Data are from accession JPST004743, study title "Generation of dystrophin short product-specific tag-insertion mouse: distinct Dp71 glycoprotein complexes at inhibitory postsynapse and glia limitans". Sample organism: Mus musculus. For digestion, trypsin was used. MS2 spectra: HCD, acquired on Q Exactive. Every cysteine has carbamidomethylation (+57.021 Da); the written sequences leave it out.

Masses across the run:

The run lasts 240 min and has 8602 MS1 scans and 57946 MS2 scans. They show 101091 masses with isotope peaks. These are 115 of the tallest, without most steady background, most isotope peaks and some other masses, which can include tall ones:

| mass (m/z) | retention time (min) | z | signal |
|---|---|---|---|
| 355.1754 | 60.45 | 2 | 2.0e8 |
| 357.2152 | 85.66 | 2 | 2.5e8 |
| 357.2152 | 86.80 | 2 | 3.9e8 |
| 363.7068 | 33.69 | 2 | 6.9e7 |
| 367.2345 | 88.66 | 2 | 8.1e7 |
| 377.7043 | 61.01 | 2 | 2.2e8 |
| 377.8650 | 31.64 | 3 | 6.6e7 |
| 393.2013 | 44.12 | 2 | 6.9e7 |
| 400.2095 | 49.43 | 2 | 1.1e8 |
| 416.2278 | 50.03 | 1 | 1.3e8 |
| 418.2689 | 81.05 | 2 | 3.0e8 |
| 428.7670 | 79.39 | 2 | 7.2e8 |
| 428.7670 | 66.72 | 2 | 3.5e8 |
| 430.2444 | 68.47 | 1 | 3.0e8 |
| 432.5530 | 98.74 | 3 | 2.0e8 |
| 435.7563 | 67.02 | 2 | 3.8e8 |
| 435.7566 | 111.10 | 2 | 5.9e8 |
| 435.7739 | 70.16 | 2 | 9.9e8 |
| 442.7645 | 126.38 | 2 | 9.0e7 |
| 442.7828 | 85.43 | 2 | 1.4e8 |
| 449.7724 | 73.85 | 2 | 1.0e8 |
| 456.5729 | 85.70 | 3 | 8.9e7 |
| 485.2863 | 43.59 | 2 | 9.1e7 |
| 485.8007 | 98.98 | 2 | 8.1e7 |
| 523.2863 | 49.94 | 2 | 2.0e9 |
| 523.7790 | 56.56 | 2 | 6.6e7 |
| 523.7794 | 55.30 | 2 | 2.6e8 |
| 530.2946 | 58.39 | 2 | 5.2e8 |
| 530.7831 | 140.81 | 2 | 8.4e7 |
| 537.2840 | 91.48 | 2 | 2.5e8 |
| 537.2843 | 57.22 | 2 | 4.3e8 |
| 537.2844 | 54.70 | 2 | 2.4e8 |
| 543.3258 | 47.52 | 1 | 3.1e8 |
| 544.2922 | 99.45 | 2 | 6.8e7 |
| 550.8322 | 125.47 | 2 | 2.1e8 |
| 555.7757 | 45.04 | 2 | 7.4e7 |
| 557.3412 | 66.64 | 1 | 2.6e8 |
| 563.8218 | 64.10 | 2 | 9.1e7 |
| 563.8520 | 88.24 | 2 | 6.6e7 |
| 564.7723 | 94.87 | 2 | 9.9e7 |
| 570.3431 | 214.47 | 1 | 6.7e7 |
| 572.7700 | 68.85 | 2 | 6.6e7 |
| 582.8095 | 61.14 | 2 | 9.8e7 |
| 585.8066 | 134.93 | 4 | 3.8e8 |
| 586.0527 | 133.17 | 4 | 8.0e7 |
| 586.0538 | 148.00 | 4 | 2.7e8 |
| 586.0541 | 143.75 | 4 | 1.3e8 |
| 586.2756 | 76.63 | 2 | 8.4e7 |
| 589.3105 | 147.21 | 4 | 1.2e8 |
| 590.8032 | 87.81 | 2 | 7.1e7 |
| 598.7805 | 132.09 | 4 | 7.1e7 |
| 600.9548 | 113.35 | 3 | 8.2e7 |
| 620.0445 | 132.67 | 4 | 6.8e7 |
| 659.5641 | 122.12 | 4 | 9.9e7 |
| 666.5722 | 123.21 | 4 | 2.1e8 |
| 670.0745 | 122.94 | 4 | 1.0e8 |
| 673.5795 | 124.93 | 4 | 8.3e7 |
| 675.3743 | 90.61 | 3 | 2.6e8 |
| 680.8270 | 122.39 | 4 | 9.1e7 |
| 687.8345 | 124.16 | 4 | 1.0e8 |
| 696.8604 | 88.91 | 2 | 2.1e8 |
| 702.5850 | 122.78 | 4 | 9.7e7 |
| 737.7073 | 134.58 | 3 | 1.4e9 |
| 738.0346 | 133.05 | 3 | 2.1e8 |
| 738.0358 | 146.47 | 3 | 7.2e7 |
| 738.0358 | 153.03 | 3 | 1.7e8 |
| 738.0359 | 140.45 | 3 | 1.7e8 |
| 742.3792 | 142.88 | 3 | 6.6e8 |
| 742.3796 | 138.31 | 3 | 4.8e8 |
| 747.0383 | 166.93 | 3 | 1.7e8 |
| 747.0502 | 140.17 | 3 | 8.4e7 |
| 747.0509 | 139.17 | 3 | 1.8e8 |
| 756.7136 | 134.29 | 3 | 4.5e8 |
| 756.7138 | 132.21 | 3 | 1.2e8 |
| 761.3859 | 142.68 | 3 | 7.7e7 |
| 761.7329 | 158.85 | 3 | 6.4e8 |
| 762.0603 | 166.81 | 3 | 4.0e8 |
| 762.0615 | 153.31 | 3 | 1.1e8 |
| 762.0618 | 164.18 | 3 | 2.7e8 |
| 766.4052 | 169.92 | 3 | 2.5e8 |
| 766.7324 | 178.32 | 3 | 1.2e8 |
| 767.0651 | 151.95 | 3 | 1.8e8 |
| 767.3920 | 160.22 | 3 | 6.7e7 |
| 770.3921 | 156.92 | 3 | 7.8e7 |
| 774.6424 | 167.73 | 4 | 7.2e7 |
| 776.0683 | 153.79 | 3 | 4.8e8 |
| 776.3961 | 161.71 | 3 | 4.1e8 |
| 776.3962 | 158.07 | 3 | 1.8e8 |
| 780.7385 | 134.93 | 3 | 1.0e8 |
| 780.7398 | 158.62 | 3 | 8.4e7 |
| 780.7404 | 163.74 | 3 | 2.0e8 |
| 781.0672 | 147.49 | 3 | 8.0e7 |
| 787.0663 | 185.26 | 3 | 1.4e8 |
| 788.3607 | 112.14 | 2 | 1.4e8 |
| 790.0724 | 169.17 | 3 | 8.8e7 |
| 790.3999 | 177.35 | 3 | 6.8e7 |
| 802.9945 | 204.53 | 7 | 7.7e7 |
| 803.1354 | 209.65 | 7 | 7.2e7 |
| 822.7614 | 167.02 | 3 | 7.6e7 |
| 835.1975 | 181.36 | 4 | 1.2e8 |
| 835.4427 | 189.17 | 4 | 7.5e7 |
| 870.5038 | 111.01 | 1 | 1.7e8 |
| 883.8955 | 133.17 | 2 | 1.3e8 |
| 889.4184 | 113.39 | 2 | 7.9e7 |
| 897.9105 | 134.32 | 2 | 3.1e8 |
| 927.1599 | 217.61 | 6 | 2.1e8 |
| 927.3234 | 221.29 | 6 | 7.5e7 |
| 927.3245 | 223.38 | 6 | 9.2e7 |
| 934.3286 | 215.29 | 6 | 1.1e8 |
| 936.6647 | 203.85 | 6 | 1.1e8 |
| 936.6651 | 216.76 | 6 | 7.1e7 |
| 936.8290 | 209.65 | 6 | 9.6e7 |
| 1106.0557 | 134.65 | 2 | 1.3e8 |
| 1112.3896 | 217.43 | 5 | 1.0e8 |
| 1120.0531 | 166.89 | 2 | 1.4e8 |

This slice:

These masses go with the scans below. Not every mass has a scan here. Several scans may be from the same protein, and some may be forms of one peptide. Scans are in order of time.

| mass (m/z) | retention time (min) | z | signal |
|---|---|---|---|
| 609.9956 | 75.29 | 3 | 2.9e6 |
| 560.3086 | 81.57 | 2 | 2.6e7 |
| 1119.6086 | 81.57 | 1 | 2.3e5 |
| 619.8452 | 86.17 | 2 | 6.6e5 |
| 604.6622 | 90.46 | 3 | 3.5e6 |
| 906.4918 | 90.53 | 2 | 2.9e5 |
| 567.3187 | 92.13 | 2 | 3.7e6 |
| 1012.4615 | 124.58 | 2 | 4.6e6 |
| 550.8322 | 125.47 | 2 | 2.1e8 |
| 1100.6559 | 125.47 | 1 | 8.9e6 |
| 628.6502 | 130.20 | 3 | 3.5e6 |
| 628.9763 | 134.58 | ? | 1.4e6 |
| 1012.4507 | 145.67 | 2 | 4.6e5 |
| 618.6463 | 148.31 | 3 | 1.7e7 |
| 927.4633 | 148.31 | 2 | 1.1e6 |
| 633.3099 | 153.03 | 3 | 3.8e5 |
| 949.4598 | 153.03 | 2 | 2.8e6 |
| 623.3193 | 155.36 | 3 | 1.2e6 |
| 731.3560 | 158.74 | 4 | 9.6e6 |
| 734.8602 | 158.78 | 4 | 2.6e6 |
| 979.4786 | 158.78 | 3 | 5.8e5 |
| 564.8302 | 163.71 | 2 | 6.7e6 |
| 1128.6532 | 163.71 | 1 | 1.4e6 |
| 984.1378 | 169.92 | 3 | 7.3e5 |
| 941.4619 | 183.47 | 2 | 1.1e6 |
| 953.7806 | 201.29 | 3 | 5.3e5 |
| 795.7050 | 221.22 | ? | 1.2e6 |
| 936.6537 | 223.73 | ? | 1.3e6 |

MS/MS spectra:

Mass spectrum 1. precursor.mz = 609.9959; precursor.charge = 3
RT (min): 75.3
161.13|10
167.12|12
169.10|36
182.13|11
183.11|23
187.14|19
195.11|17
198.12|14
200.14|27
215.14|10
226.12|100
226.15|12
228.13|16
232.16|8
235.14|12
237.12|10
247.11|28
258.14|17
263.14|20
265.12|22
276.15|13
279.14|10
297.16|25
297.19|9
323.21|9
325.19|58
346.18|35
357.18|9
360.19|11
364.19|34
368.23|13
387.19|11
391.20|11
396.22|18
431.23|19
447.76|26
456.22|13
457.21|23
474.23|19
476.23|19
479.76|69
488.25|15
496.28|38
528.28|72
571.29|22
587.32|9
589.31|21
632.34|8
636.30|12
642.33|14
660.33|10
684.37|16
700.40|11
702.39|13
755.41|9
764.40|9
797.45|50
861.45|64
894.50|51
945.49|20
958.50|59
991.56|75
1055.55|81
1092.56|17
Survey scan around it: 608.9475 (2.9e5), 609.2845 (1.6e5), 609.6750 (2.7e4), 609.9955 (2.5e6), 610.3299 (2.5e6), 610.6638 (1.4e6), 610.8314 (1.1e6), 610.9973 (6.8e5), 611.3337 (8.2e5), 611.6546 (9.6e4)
Marked peaks: none
Assignment: unknown

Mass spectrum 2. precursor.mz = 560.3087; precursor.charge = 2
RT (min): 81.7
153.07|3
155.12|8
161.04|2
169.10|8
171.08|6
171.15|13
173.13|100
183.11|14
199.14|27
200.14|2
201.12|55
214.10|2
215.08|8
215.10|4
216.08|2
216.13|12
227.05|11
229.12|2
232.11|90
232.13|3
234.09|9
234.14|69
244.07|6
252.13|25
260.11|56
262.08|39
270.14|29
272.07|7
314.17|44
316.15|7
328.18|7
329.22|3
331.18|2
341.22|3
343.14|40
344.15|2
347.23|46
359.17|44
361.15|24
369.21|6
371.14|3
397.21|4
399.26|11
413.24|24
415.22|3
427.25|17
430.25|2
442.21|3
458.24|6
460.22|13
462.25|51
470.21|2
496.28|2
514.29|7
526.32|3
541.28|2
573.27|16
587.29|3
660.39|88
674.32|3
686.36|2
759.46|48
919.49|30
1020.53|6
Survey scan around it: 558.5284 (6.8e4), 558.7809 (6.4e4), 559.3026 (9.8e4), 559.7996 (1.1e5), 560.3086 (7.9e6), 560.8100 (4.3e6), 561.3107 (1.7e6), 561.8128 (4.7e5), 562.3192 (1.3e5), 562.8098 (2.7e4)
Marked peaks:
m/z 173.13: a2
m/z 232.11: internal-CV-CO
m/z 660.39: y6
m/z 234.14: y2
m/z 260.11: internal-CV
m/z 201.12: b2
m/z 462.25: y4
m/z 759.46: y7
m/z 347.23: y3
m/z 314.17: internal-VVD
m/z 359.17: internal-CVV
m/z 343.14: b3-H2O
m/z 262.08: internal-TC
m/z 919.49: y8
m/z 199.14: internal-VV
m/z 361.15: b3
m/z 413.24: internal-VVVD
m/z 427.25: internal-VVDI
m/z 183.11: b2-H2O
m/z 460.22: b4
m/z 171.15: internal-VV-CO
m/z 216.13: y2-H2O
m/z 234.09: internal-TC-CO
m/z 328.18: internal-VDI
m/z 316.15: internal-DIS
m/z 244.07: internal-TC-H2O
m/z 458.24: internal-CVVV
m/z 1020.53: y9
m/z 215.10: internal-VD
m/z 415.22: internal-VDIS
m/z 442.21: b4-H2O
m/z 329.22: y3-H2O
m/z 229.12: internal-DI
m/z 541.28: b5-H2O
Assignment: VTCVVVDISK [very high]

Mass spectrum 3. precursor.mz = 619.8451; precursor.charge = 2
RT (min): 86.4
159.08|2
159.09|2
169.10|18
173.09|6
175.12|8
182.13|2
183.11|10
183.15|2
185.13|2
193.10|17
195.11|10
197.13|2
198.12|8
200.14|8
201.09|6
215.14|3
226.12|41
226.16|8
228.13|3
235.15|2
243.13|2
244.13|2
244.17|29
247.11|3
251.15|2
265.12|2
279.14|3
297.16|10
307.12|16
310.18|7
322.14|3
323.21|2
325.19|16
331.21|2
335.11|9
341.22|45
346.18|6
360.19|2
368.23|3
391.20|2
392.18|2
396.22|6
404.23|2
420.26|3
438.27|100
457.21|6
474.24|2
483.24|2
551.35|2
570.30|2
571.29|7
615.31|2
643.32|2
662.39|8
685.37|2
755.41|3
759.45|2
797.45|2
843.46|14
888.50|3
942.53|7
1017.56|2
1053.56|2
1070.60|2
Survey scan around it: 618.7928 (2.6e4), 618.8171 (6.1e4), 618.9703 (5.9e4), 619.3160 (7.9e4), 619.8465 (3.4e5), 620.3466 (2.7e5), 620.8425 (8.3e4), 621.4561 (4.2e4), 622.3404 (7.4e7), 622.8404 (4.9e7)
Marked peaks:
m/z 438.27: y4
m/z 341.22: y3
m/z 226.12: internal-PQ
m/z 244.17: y2
m/z 169.10: b2
m/z 325.19: internal-PQV
m/z 843.46: y7
m/z 195.11: internal-PP
m/z 297.16: b3
m/z 226.16: y2-H2O
m/z 198.12: internal-PQ-CO
m/z 662.39: y6-H2O
m/z 200.14: internal-QV-CO
m/z 942.53: y8
m/z 396.22: b4
m/z 228.13: internal-QV
m/z 420.26: y4-H2O
m/z 368.23: a4
m/z 215.14: internal-T[+27.9949]I-CO
m/z 279.14: b3-H2O
m/z 243.13: internal-T[+27.9949]I
m/z 323.21: y3-H2O
m/z 1053.56: y9-NH3
m/z 392.18: internal-VYT[+27.9949]
m/z 391.20: internal-QVY
Assignment: APQVYT[+27.9949]IPPPK [high]

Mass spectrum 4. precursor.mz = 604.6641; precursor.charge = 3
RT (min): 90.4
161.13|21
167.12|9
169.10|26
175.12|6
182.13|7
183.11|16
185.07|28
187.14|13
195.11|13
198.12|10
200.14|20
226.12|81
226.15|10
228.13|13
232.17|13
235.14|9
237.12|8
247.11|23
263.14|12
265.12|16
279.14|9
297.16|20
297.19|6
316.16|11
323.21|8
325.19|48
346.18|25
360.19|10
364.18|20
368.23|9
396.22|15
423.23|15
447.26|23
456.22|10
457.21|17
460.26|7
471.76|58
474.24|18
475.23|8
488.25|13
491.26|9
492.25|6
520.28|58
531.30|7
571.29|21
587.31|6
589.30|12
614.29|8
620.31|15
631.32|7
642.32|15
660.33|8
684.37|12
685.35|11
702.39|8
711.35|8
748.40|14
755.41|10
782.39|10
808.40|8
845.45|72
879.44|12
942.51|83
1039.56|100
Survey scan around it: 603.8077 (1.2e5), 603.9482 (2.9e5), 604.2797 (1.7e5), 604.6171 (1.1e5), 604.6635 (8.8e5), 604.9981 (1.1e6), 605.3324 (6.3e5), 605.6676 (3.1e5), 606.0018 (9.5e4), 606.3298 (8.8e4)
Marked peaks: none
Assignment: none found

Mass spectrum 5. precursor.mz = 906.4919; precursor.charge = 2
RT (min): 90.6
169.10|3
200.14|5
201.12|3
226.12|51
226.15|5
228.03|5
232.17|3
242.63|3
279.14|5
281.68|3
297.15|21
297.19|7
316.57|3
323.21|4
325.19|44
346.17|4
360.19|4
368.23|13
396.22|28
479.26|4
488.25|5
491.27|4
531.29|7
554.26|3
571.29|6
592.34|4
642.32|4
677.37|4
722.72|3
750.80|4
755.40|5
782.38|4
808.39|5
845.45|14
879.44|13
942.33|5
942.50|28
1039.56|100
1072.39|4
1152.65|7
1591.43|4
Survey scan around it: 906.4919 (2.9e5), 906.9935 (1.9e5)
Marked peaks: none
Assignment: unassigned

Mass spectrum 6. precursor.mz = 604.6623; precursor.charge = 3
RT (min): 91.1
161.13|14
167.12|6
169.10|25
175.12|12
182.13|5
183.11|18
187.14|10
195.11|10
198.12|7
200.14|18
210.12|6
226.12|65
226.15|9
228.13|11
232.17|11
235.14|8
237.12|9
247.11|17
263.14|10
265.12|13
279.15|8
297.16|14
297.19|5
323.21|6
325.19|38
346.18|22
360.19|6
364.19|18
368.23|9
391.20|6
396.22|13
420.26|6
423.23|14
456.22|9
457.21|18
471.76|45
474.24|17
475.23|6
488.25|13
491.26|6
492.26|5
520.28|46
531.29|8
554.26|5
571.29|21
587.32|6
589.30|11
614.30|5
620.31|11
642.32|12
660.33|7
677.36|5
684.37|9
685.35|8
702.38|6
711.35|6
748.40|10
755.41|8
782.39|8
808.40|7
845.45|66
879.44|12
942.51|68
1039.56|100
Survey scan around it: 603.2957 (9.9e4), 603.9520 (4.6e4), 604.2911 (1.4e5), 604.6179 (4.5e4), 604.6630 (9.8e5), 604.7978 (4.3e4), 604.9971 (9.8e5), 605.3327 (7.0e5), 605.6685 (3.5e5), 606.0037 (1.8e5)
Marked peaks: none
Assignment: none found

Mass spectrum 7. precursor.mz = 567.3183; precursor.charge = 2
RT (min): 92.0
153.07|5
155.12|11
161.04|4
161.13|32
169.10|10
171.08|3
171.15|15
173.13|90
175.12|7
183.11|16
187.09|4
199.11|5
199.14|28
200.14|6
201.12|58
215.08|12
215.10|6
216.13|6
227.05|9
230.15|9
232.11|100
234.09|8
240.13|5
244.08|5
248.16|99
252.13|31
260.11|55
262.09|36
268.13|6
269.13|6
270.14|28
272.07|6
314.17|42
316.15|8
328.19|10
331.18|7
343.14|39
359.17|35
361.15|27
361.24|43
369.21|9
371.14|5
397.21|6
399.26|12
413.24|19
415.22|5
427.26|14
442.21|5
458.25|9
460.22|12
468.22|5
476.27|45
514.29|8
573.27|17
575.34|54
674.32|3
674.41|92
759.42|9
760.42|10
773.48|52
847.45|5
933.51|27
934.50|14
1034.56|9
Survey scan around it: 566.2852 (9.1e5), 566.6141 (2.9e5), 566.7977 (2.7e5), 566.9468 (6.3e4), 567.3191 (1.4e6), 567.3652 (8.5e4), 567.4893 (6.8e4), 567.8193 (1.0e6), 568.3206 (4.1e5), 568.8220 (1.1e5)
Marked peaks: none
Assignment: no reliable match

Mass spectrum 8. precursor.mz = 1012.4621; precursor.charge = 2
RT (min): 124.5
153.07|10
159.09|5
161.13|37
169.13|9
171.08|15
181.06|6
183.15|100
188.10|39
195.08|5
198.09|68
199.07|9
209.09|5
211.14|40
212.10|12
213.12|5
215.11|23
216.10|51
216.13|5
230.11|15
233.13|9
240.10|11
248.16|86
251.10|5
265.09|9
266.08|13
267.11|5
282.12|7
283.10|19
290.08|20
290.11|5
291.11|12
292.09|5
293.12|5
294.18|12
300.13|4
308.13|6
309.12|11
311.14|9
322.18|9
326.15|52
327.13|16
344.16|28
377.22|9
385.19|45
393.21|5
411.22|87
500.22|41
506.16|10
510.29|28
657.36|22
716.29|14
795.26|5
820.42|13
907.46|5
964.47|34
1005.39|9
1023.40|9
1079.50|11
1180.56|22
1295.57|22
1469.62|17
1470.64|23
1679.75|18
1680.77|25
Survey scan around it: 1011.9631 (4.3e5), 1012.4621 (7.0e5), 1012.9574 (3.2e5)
Marked peaks: none
Assignment: unidentified

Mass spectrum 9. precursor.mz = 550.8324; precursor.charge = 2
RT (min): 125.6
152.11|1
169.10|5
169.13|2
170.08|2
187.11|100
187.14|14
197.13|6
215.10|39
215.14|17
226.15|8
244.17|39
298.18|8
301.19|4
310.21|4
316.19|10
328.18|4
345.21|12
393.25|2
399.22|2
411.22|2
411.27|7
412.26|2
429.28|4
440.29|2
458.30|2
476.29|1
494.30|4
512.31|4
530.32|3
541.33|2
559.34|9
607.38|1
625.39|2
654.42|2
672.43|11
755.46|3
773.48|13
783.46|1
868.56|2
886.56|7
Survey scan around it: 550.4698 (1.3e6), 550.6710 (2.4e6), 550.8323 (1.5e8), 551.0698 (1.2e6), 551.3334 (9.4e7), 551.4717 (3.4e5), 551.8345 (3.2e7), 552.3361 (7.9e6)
Marked peaks:
m/z 187.11: a2
m/z 215.10: b2
m/z 244.17: y2
m/z 215.14: internal-LT
m/z 187.14: internal-LT-CO
m/z 773.48: y7
m/z 345.21: y3
m/z 672.43: y6
m/z 316.19: internal-TIT
m/z 559.34: y5
m/z 298.18: internal-TIT-H2O
m/z 226.15: y2-H2O
m/z 886.56: y8
m/z 197.13: internal-LT-H2O
m/z 328.18: b3
m/z 755.46: y7-H2O
m/z 458.30: y4
m/z 440.29: y4-H2O
m/z 411.22: b4-H2O
m/z 654.42: y6-H2O
m/z 541.33: y5-H2O
Assignment: DVLTITLTPK [very high]

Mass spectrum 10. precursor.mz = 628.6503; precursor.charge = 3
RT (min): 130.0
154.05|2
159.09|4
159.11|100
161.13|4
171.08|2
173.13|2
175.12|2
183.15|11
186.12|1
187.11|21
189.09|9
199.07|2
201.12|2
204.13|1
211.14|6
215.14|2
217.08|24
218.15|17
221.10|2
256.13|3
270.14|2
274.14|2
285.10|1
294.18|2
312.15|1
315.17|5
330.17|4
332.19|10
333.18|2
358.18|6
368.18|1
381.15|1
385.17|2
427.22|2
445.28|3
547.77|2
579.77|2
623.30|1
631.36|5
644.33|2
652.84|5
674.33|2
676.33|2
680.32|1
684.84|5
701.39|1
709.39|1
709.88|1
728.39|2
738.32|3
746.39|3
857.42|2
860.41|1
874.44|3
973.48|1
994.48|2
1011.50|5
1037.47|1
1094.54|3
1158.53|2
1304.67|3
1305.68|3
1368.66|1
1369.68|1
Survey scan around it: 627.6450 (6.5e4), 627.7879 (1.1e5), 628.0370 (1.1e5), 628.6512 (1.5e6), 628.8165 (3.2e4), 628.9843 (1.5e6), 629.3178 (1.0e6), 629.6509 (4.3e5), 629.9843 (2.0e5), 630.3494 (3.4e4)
Marked peaks: none
Assignment: no confident match

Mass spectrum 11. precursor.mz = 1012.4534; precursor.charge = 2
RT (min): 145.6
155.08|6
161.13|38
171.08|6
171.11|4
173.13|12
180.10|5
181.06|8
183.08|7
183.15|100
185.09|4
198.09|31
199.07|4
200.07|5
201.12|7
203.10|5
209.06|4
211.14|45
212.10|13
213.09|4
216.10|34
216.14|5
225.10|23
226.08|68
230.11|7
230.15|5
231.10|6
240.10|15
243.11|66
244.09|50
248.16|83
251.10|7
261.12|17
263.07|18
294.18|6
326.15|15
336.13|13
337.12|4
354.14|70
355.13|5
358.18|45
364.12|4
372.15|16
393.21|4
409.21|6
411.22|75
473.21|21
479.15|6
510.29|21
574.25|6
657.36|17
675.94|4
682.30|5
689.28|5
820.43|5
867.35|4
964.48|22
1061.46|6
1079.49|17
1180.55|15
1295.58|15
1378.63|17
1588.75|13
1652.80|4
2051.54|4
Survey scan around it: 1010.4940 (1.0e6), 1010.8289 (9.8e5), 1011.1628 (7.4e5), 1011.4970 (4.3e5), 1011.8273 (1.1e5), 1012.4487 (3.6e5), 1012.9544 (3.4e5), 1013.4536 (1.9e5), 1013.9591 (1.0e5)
Marked peaks:
m/z 354.14: b3-H2O
m/z 226.08: b2-H2O
m/z 244.09: b2
m/z 358.18: internal-PIM[+15.9949]
m/z 216.10: a2
m/z 964.48: y8
m/z 510.29: y4
m/z 473.21: internal-PIM[+15.9949]D
m/z 657.36: y5
m/z 1079.49: y9
m/z 372.15: b3
m/z 1180.55: y10
m/z 1295.58: y11
m/z 1588.75: y14-CH4SO
m/z 574.25: internal-PIM[+15.9949]DT
m/z 479.15: internal-M[+15.9949]DTD
m/z 820.43: y6
m/z 689.28: internal-PIM[+15.9949]DTD
m/z 355.13: b3-NH3
m/z 216.14: y2-H2O
m/z 364.12: internal-M[+15.9949]DT
Assignment: [+27.9949]-NTQPIM[+15.9949]DTDGSYFIYSK [high]

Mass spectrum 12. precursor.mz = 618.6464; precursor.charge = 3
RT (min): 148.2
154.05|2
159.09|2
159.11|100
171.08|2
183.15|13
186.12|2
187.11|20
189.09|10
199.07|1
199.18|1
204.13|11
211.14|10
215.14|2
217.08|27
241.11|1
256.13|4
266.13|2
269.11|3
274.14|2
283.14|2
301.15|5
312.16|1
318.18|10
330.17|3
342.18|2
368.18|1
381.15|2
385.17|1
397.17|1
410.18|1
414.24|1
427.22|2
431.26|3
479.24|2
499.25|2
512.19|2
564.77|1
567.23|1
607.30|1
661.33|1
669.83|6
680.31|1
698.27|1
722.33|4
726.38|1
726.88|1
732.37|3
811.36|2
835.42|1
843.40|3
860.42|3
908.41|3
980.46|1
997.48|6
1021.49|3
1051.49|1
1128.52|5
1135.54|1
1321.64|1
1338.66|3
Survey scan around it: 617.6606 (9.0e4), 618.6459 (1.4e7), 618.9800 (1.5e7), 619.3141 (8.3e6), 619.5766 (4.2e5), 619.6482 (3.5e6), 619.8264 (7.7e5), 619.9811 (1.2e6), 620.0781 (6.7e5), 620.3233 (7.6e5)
Marked peaks:
m/z 159.11: a2
m/z 217.08: internal-SE
m/z 187.11: b2
m/z 183.15: internal-LP-CO
m/z 204.13: y2
m/z 318.18: y3
m/z 211.14: internal-LP
m/z 189.09: internal-SE-CO
m/z 997.48: y8
m/z 669.83: y11++
m/z 1128.52: y9
m/z 301.15: y3-NH3
m/z 256.13: b3-H2O
m/z 722.33: internal-PIMHQD
m/z 330.17: internal-SEL
m/z 860.42: y7
m/z 1338.66: y11
m/z 431.26: y4
m/z 732.37: y6
m/z 269.11: internal-MH
m/z 843.40: y7-NH3
m/z 427.22: internal-SELP
m/z 159.09: W immonium
m/z 499.25: y8++
m/z 186.12: y2-H2O
m/z 512.19: internal-MHQD
m/z 274.14: b3
m/z 342.18: internal-PIM
m/z 381.15: internal-HQD
m/z 266.13: internal-HQ
m/z 479.24: internal-PIMH
m/z 980.46: y8-NH3
m/z 385.17: b4-H2O
m/z 414.24: y4-NH3
m/z 661.33: y11-NH3++
m/z 607.30: internal-PIMHQ
m/z 199.07: internal-SE-H2O
m/z 1321.64: y11-NH3
m/z 564.77: y9++
m/z 312.16: internal-SEL-H2O
m/z 241.11: internal-MH-CO
m/z 726.88: y12++ M+1
m/z 567.23: internal-HQDW
m/z 726.38: y12++
m/z 397.17: internal-MHQ
Assignment: SVSELPIMHQDWLNGK [very high]

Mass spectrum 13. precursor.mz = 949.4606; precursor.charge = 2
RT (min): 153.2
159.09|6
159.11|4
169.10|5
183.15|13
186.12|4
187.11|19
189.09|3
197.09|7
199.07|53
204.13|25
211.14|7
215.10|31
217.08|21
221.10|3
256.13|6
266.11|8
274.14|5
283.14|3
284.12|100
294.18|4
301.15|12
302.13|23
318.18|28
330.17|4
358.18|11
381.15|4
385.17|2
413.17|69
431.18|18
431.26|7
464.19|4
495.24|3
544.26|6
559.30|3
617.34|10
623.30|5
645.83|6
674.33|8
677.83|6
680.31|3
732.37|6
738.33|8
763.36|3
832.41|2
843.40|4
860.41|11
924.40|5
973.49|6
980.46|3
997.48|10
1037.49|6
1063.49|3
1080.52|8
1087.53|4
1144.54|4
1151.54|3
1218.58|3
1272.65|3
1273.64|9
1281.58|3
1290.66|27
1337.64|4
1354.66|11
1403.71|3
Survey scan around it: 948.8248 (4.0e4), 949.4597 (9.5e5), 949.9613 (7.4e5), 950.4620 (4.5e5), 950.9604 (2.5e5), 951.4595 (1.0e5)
Compared with scan 12, this peptide measures about 43.99 Da heavier. The peaks in common include that scan's y2, y3, y4, y6 and y8.
Marked peaks:
m/z 284.12: b3-H2O
m/z 413.17: b4-H2O
m/z 199.07: internal-SE-H2O
m/z 215.10: b2
m/z 318.18: y3
m/z 1290.66: y11-CH4SO
m/z 204.13: y2
m/z 302.13: b3
m/z 217.08: internal-SE
m/z 187.11: a2
m/z 431.18: b4
m/z 183.15: internal-LP-CO
m/z 301.15: y3-NH3
m/z 1354.66: y11
m/z 358.18: internal-PIM[+15.9949]
m/z 997.48: y8
m/z 617.34: y5
m/z 1080.52: y9-CH4SO
m/z 738.33: internal-PIM[+15.9949]HQD
m/z 197.09: b2-H2O
m/z 211.14: internal-LP
m/z 431.26: y4
m/z 544.26: b5
m/z 645.83: y11-CH4SO++
m/z 732.37: y6
m/z 159.09: W immonium
m/z 677.83: y11++
m/z 274.14: a3
m/z 623.30: b6-H2O
m/z 843.40: y7-NH3
m/z 186.12: y2-H2O
m/z 381.15: internal-HQD
m/z 1337.64: y11-NH3
m/z 330.17: internal-SEL
m/z 495.24: internal-PIM[+15.9949]H
m/z 980.46: y8-NH3
m/z 189.09: internal-SE-CO
m/z 1281.58: b11
Assignment: [+27.9949]-SVSELPIM[+15.9949]HQDWLNGK [high]

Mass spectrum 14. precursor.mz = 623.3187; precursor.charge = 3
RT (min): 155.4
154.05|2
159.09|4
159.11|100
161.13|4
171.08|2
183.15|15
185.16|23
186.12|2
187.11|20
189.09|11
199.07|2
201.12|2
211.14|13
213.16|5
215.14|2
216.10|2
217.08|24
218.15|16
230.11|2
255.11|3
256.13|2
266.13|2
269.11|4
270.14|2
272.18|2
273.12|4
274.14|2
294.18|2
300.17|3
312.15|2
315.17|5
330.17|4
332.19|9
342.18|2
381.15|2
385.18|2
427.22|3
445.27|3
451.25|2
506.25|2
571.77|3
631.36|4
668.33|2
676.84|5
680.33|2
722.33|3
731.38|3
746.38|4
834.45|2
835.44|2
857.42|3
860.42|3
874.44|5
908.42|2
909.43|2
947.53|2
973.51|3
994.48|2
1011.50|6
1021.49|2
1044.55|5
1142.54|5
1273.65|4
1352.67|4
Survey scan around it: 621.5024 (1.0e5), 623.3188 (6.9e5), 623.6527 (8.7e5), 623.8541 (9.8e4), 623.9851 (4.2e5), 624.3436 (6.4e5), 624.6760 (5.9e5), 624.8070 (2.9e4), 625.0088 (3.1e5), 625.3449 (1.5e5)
Marked peaks: none
Assignment: no confident match

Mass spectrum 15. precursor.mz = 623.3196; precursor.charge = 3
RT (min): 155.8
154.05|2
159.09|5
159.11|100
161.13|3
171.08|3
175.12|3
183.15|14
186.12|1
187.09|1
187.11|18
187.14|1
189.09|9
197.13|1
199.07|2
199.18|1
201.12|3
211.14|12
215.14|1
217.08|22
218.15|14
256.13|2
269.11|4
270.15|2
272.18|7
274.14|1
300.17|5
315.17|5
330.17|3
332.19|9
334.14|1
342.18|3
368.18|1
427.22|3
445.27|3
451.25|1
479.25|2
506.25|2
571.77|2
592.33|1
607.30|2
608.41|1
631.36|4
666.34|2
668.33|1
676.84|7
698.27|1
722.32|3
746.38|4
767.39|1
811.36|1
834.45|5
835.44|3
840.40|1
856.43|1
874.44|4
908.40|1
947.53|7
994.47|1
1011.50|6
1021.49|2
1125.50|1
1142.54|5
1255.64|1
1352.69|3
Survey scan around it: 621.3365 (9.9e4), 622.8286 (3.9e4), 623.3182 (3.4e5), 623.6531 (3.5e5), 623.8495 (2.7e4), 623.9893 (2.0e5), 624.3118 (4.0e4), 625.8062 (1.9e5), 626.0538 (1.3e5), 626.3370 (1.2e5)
Marked peaks: none
Assignment: none found

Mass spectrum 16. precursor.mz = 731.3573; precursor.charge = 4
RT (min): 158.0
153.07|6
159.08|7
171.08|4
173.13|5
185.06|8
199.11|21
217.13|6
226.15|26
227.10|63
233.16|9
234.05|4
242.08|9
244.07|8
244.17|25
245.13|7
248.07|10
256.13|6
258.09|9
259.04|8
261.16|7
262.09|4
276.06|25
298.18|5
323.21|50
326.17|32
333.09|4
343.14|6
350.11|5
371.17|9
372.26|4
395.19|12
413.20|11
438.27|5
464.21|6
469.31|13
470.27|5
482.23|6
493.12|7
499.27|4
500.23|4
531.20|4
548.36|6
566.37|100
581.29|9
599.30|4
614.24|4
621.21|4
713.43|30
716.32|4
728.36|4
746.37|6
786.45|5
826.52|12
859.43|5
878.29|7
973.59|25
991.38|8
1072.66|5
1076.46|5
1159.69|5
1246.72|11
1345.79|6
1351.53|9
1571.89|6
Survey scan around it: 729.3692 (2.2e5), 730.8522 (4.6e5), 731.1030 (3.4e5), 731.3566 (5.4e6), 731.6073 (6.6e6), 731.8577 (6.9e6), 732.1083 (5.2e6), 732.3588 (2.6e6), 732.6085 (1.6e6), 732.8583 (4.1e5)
Marked peaks:
m/z 566.37: y5
m/z 227.10: internal-PE
m/z 323.21: internal-PPK
m/z 326.17: internal-VPE
m/z 713.43: y6
m/z 226.15: y2-H2O
m/z 244.17: y2
m/z 276.06: b2
m/z 973.59: y8
m/z 199.11: internal-PE-CO
m/z 469.31: y4
m/z 826.52: y7
m/z 413.20: internal-PEVS
m/z 1246.72: y11
m/z 248.07: a2
m/z 233.16: internal-FI-CO
m/z 371.17: internal-PCI
m/z 258.09: internal-PC
m/z 1351.53: b11
m/z 991.38: b8
m/z 244.07: internal-CT-H2O
m/z 493.12: b4
m/z 245.13: internal-FP
m/z 261.16: internal-FI
m/z 878.29: b7
m/z 1345.79: y12
m/z 1571.89: y14
m/z 217.13: internal-FP-CO
m/z 1159.69: y10
m/z 786.45: y14++
m/z 1072.66: y9
m/z 298.18: internal-TVP
m/z 531.20: internal-PCIC
m/z 621.21: b5
m/z 499.27: internal-KPCI
m/z 599.30: internal-PEVSSV
m/z 333.09: b3
m/z 262.09: internal-CT
m/z 372.26: y3
Assignment: DCGCKPCICTVPEVSSVFIFPPKPK [very high]

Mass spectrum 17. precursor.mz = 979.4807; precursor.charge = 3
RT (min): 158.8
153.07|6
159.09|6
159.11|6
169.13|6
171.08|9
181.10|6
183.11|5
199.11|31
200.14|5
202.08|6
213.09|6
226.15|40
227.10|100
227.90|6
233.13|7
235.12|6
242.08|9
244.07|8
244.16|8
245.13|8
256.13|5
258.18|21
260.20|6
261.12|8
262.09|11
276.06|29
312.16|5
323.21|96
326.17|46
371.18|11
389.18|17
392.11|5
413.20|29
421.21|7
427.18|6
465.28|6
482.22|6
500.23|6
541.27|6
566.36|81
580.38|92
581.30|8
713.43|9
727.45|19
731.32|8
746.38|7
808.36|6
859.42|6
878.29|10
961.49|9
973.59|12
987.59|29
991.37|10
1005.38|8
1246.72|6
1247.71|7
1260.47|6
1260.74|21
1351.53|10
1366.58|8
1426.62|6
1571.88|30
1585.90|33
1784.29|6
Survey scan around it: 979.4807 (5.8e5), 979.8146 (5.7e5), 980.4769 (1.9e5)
Marked peaks:
m/z 580.38: y5
m/z 326.17: internal-VPE
m/z 226.15: y2-H2O
m/z 1585.90: y14
m/z 276.06: b2
m/z 413.20: internal-PEVS
m/z 987.59: y8
m/z 1260.74: y11
m/z 727.45: y6
m/z 371.18: internal-PCI
m/z 1351.53: b11
m/z 991.37: b8
m/z 878.29: b7
m/z 244.16: y2
m/z 731.32: internal-PCICTV
m/z 421.21: internal-SSVF
m/z 500.23: internal-PEVSS
Assignment: DCGCKPCICTVPEVSSVFIFPPK[+14.0157]PK [very low] or DCGCKPCICTVPE[+14.0157]VSSVFIFPPKPK [very low]
The doubt is over which residue is modified.

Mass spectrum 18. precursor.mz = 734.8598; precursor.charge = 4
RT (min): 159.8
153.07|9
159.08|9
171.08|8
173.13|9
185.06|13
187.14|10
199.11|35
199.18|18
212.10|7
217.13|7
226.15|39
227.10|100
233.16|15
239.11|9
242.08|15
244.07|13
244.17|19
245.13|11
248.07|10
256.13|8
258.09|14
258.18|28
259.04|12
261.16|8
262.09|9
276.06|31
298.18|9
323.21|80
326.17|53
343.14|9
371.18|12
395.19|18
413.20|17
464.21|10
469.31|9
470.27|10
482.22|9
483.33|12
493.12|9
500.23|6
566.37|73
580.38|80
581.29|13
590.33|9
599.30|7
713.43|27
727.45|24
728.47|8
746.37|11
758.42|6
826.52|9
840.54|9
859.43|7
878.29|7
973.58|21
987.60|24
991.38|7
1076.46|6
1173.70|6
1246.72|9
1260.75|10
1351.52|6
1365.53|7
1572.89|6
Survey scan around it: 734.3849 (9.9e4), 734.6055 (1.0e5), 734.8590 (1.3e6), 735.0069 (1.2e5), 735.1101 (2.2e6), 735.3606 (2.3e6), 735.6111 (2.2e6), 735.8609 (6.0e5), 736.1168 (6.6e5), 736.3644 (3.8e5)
Against scan 16, the neutral mass is about 14.01 Da heavier. Shared peaks include scan 16's b2, b4, b7, b8, b11 and y2. Shifted by that mass: that scan's y4 to 483.33, y5 to 580.38, y6 to 727.45, y7 to 840.54, y8 to 987.60.
Marked peaks:
m/z 580.38: y5
m/z 326.17: internal-VPE
m/z 226.15: y2-H2O
m/z 276.06: b2
m/z 987.60: y8
m/z 727.45: y6
m/z 244.17: y2
m/z 413.20: internal-PEVS
m/z 483.33: y4
m/z 371.18: internal-PCI
m/z 248.07: a2
m/z 298.18: internal-TVP
m/z 840.54: y7
m/z 493.12: b4
m/z 991.38: b8
m/z 878.29: b7
m/z 599.30: internal-PEVSSV
m/z 1173.70: y10
m/z 1351.52: b11
m/z 500.23: internal-PEVSS
Assignment: DCGCKPCICTVPEVSSVFIFPPK[+14.0157]PK [low] or DCGCKPCICTVPE[+14.0157]VSSVFIFPPKPK [very low]
The doubt is over which residue is modified.

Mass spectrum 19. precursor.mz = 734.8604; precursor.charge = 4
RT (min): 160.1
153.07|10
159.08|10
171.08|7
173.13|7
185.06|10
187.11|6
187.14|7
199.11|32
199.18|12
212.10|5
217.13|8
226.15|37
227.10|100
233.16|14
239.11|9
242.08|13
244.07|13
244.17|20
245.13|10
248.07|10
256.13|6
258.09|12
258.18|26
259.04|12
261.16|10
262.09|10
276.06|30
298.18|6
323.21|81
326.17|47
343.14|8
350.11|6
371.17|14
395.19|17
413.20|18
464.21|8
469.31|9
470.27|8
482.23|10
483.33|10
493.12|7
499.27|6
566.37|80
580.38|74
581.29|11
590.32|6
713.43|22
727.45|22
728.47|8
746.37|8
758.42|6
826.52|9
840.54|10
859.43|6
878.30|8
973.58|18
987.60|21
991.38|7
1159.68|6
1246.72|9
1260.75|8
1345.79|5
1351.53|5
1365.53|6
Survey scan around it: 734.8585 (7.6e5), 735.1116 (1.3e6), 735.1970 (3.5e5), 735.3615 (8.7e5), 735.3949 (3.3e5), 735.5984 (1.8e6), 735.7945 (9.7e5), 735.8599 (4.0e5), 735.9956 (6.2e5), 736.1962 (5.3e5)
Marked peaks: none
Assignment: unknown

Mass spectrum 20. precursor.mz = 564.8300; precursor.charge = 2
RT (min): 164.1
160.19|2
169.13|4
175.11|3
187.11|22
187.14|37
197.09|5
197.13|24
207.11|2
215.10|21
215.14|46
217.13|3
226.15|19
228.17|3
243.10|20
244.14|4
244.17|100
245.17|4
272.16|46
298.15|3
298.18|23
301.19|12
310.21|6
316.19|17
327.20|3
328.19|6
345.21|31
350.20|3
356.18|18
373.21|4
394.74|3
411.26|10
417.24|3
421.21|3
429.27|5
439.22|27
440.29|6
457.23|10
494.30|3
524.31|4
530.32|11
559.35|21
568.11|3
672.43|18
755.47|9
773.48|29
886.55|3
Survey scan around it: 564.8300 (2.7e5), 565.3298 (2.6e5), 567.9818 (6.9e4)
Relative to scan 9, this peptide measures about 28.00 Da heavier. Recurring here: scan 9's y2, y3, y5, y6, y7 and y8. Shifted by that mass: scan 9's b2 to 243.10, b3 to 356.18.
Marked peaks:
m/z 244.17: y2
m/z 215.14: internal-LT
m/z 187.14: internal-LT-CO
m/z 345.21: y3
m/z 773.48: y7
m/z 439.22: b4-H2O
m/z 197.13: internal-LT-H2O
m/z 298.18: internal-TIT-H2O
m/z 559.35: y5
m/z 215.10: a2
m/z 243.10: b2
m/z 226.15: y2-H2O
m/z 672.43: y6
m/z 356.18: b3
m/z 316.19: internal-TIT
m/z 457.23: b4
m/z 755.47: y7-H2O
m/z 440.29: y4-H2O
m/z 328.19: a3
m/z 429.27: internal-LTIT
m/z 886.55: y8
m/z 327.20: y3-H2O
Assignment: [+27.9949]-DVLTITLTPK [high]

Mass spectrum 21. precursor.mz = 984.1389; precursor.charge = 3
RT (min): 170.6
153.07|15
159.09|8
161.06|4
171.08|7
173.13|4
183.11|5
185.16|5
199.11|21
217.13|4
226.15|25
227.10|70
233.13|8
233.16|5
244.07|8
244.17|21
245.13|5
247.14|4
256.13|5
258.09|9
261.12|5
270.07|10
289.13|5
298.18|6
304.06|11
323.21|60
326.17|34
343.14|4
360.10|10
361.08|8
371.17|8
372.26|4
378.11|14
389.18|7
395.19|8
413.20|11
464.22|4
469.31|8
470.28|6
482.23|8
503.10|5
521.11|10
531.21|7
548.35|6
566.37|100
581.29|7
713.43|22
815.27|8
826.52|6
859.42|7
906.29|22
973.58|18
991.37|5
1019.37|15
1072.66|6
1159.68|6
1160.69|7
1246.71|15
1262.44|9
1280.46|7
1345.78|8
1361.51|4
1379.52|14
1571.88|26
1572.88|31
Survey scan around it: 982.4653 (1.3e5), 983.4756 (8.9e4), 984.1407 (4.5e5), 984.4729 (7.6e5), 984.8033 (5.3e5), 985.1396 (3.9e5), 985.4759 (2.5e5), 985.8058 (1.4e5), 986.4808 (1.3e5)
Compared with scan 16, this peptide measures about 27.99 Da heavier. The peaks in common include that scan's y6, y7, y8, y9, y10, y11, y12 and y14. Shifted by that mass: scan 16's b2 to 304.06, b3 to 361.08, b4 to 521.11, b7 to 906.29, b8 to 1019.37.
Marked peaks:
m/z 566.37: y5
m/z 227.10: internal-PE
m/z 323.21: internal-PPK
m/z 326.17: internal-VPE
m/z 1572.88: y14 M+1
m/z 1571.88: y14
m/z 226.15: y2-H2O
m/z 906.29: b7
m/z 713.43: y6
m/z 199.11: internal-PE-CO
m/z 244.17: y2
m/z 973.58: y8
m/z 1019.37: b8
m/z 1246.71: y11
m/z 1379.52: b11
m/z 304.06: b2
m/z 413.20: internal-PEVS
m/z 521.11: b4
m/z 1262.44: b10-H2O
m/z 258.09: internal-PC
m/z 469.31: y4
m/z 371.17: internal-PCI
m/z 1345.78: y12
m/z 361.08: b3
m/z 531.21: internal-PCIC
m/z 1280.46: b10
m/z 1160.69: y10 M+1
m/z 470.28: internal-FPPK
m/z 826.52: y7
m/z 1072.66: y9
m/z 298.18: internal-TVP
m/z 1159.68: y10
m/z 289.13: internal-CK
m/z 245.13: internal-FP
m/z 503.10: b4-H2O
m/z 991.37: a8
m/z 372.26: y3
m/z 247.14: internal-VF
m/z 217.13: internal-FP-CO
m/z 1361.51: b11-H2O
Assignment: [+27.9949]-DCGCKPCICTVPEVSSVFIFPPKPK [moderate]

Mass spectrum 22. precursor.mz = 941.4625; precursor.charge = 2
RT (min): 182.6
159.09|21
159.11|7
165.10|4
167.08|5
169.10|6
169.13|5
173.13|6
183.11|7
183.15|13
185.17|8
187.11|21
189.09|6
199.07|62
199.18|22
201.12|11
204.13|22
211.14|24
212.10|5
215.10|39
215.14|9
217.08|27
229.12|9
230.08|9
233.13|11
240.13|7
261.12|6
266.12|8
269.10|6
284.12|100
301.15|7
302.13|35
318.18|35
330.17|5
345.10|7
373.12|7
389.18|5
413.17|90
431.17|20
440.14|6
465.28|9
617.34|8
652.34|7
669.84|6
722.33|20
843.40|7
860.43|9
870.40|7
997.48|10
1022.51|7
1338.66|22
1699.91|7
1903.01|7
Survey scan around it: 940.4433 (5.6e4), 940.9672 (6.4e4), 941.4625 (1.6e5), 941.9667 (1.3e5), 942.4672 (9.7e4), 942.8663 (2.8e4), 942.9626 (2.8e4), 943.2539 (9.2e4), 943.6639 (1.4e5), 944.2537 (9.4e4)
Compared with scan 13, the neutral mass is about 16.00 Da lighter. Shared peaks include scan 13's b2, b3, b4, y2, y3, y5 and y8. Shifted by that mass, divided by the ion's charge: that scan's y11 to 1338.66, y11++ to 669.84.
Marked peaks:
m/z 284.12: b3-H2O
m/z 413.17: b4-H2O
m/z 199.07: internal-SE-H2O
m/z 215.10: b2
m/z 302.13: b3
m/z 318.18: y3
m/z 217.08: internal-SE
m/z 211.14: internal-LP
m/z 1338.66: y11
m/z 204.13: y2
m/z 159.09: W immonium
m/z 187.11: a2
m/z 722.33: internal-PIMHQD
m/z 431.17: b4
m/z 183.15: internal-LP-CO
m/z 997.48: y8
m/z 860.43: y7
m/z 617.34: y5
m/z 843.40: y7-NH3
m/z 1022.51: b9
m/z 301.15: y3-NH3
m/z 669.84: y11++
m/z 189.09: internal-SE-CO
m/z 269.10: internal-MH
m/z 330.17: internal-SEL
Assignment: [+27.9949]-SVSELPIMHQDWLNGK [moderate]

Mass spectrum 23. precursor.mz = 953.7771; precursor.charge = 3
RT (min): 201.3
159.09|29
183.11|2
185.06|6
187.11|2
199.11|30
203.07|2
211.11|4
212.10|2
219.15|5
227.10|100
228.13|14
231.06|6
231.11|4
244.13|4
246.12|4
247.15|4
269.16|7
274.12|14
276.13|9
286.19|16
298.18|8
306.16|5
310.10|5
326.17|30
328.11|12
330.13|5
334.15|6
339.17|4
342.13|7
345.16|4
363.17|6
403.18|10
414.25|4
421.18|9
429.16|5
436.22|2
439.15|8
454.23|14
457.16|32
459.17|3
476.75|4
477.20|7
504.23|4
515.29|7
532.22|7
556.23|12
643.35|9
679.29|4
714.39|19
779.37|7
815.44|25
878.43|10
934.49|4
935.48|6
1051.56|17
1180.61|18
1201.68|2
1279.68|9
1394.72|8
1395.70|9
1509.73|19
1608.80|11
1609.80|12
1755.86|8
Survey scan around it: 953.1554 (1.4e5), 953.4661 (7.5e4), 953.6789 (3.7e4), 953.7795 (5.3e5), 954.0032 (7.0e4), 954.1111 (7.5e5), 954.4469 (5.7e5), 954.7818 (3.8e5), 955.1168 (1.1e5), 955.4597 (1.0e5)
Marked peaks:
m/z 227.10: internal-PE
m/z 457.16: b4
m/z 326.17: internal-PEV
m/z 199.11: internal-PE-CO
m/z 159.09: W immonium
m/z 815.44: y7
m/z 714.39: y6
m/z 1509.73: y13
m/z 1180.61: y10
m/z 1051.56: y9
m/z 286.19: y2
m/z 274.12: internal-SW
m/z 454.23: internal-PEVQ
m/z 228.13: internal-VQ
m/z 556.23: b5
m/z 1609.80: y14 M+1
m/z 328.11: b3
m/z 1608.80: y14
m/z 403.18: internal-FSW-H2O
m/z 878.43: y15++
m/z 1279.68: y11
m/z 643.35: y5
m/z 276.13: internal-QF
m/z 421.18: internal-FSW
m/z 1394.72: y12
m/z 439.15: b4-H2O
m/z 1755.86: y15
m/z 269.16: y2-NH3
m/z 342.13: internal-DPE
m/z 515.29: y4
m/z 477.20: internal-FVDD
m/z 231.06: b2
m/z 334.15: internal-WF
m/z 935.48: y8-NH3
m/z 363.17: internal-QFS
m/z 330.13: internal-VDD
m/z 306.16: internal-WF-CO
m/z 219.15: internal-FV-CO
m/z 429.16: a4
m/z 310.10: b3-H2O
m/z 246.12: internal-SW-CO
m/z 934.49: y8-H2O
m/z 247.15: internal-FV
m/z 414.25: y3
m/z 345.16: internal-QFS-H2O
m/z 476.75: y8++
m/z 459.17: internal-DDVE
m/z 203.07: a2
Assignment: DDPEVQFSWFVDDVEVHTAQTQPR[+14.0157] [high]

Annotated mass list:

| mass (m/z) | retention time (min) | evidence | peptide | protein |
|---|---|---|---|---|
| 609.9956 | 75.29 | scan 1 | unknown | - |
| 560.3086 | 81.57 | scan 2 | VTCVVVDISK | Ighg1 |
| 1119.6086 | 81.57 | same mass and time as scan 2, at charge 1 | VTCVVVDISK | Ighg1 |
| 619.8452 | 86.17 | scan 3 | APQVYT[+27.9949]IPPPK | Ighg1 |
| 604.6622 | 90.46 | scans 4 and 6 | unknown | - |
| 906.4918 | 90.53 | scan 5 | unknown | - |
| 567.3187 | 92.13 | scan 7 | unknown | - |
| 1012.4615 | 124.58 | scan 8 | unknown | - |
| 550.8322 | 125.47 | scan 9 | DVLTITLTPK | Ighg1 |
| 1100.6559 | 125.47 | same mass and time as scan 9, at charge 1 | DVLTITLTPK | Ighg1 |
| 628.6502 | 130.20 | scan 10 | unknown | - |
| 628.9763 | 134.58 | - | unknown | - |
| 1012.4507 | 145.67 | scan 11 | [+27.9949]-NTQPIM[+15.9949]DTDGSYFIYSK | a variant or close relative of Ighg1 |
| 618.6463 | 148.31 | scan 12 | SVSELPIMHQDWLNGK | Ighg1 |
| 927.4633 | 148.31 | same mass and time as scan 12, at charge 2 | SVSELPIMHQDWLNGK | Ighg1 |
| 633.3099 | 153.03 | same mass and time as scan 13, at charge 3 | [+27.9949]-SVSELPIM[+15.9949]HQDWLNGK | Ighg1 |
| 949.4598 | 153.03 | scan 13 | [+27.9949]-SVSELPIM[+15.9949]HQDWLNGK | Ighg1 |
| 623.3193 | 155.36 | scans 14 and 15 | unknown | - |
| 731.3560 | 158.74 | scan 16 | DCGCKPCICTVPEVSSVFIFPPKPK | Ighg1 |
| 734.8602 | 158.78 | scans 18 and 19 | DCGCKPCICTVPEVSSVFIFPPK[+14.0157]PK (uncertain) | Ighg1, if the peptide is right |
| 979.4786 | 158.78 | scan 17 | DCGCKPCICTVPEVSSVFIFPPK[+14.0157]PK (only a guess) | Ighg1, if the peptide is right |
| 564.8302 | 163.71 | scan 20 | [+27.9949]-DVLTITLTPK | Ighg1 |
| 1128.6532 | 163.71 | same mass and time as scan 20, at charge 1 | [+27.9949]-DVLTITLTPK | Ighg1 |
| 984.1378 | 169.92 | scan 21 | [+27.9949]-DCGCKPCICTVPEVSSVFIFPPKPK (uncertain) | Ighg1, if the peptide is right |
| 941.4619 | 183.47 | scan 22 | [+27.9949]-SVSELPIMHQDWLNGK (uncertain) | Ighg1, if the peptide is right |
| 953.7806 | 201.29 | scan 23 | DDPEVQFSWFVDDVEVHTAQTQPR[+14.0157] | Ighg1 |
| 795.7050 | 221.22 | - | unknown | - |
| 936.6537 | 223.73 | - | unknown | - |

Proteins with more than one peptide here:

- Scans 2, 3, 9, 11, 12, 13, 16, 20 and 23: 7 peptides of Ig gamma-1 chain C region, membrane-bound form (Ighg1, P01869) or of its close relatives. Scans 17, 18, 21 and 22 may belong here too.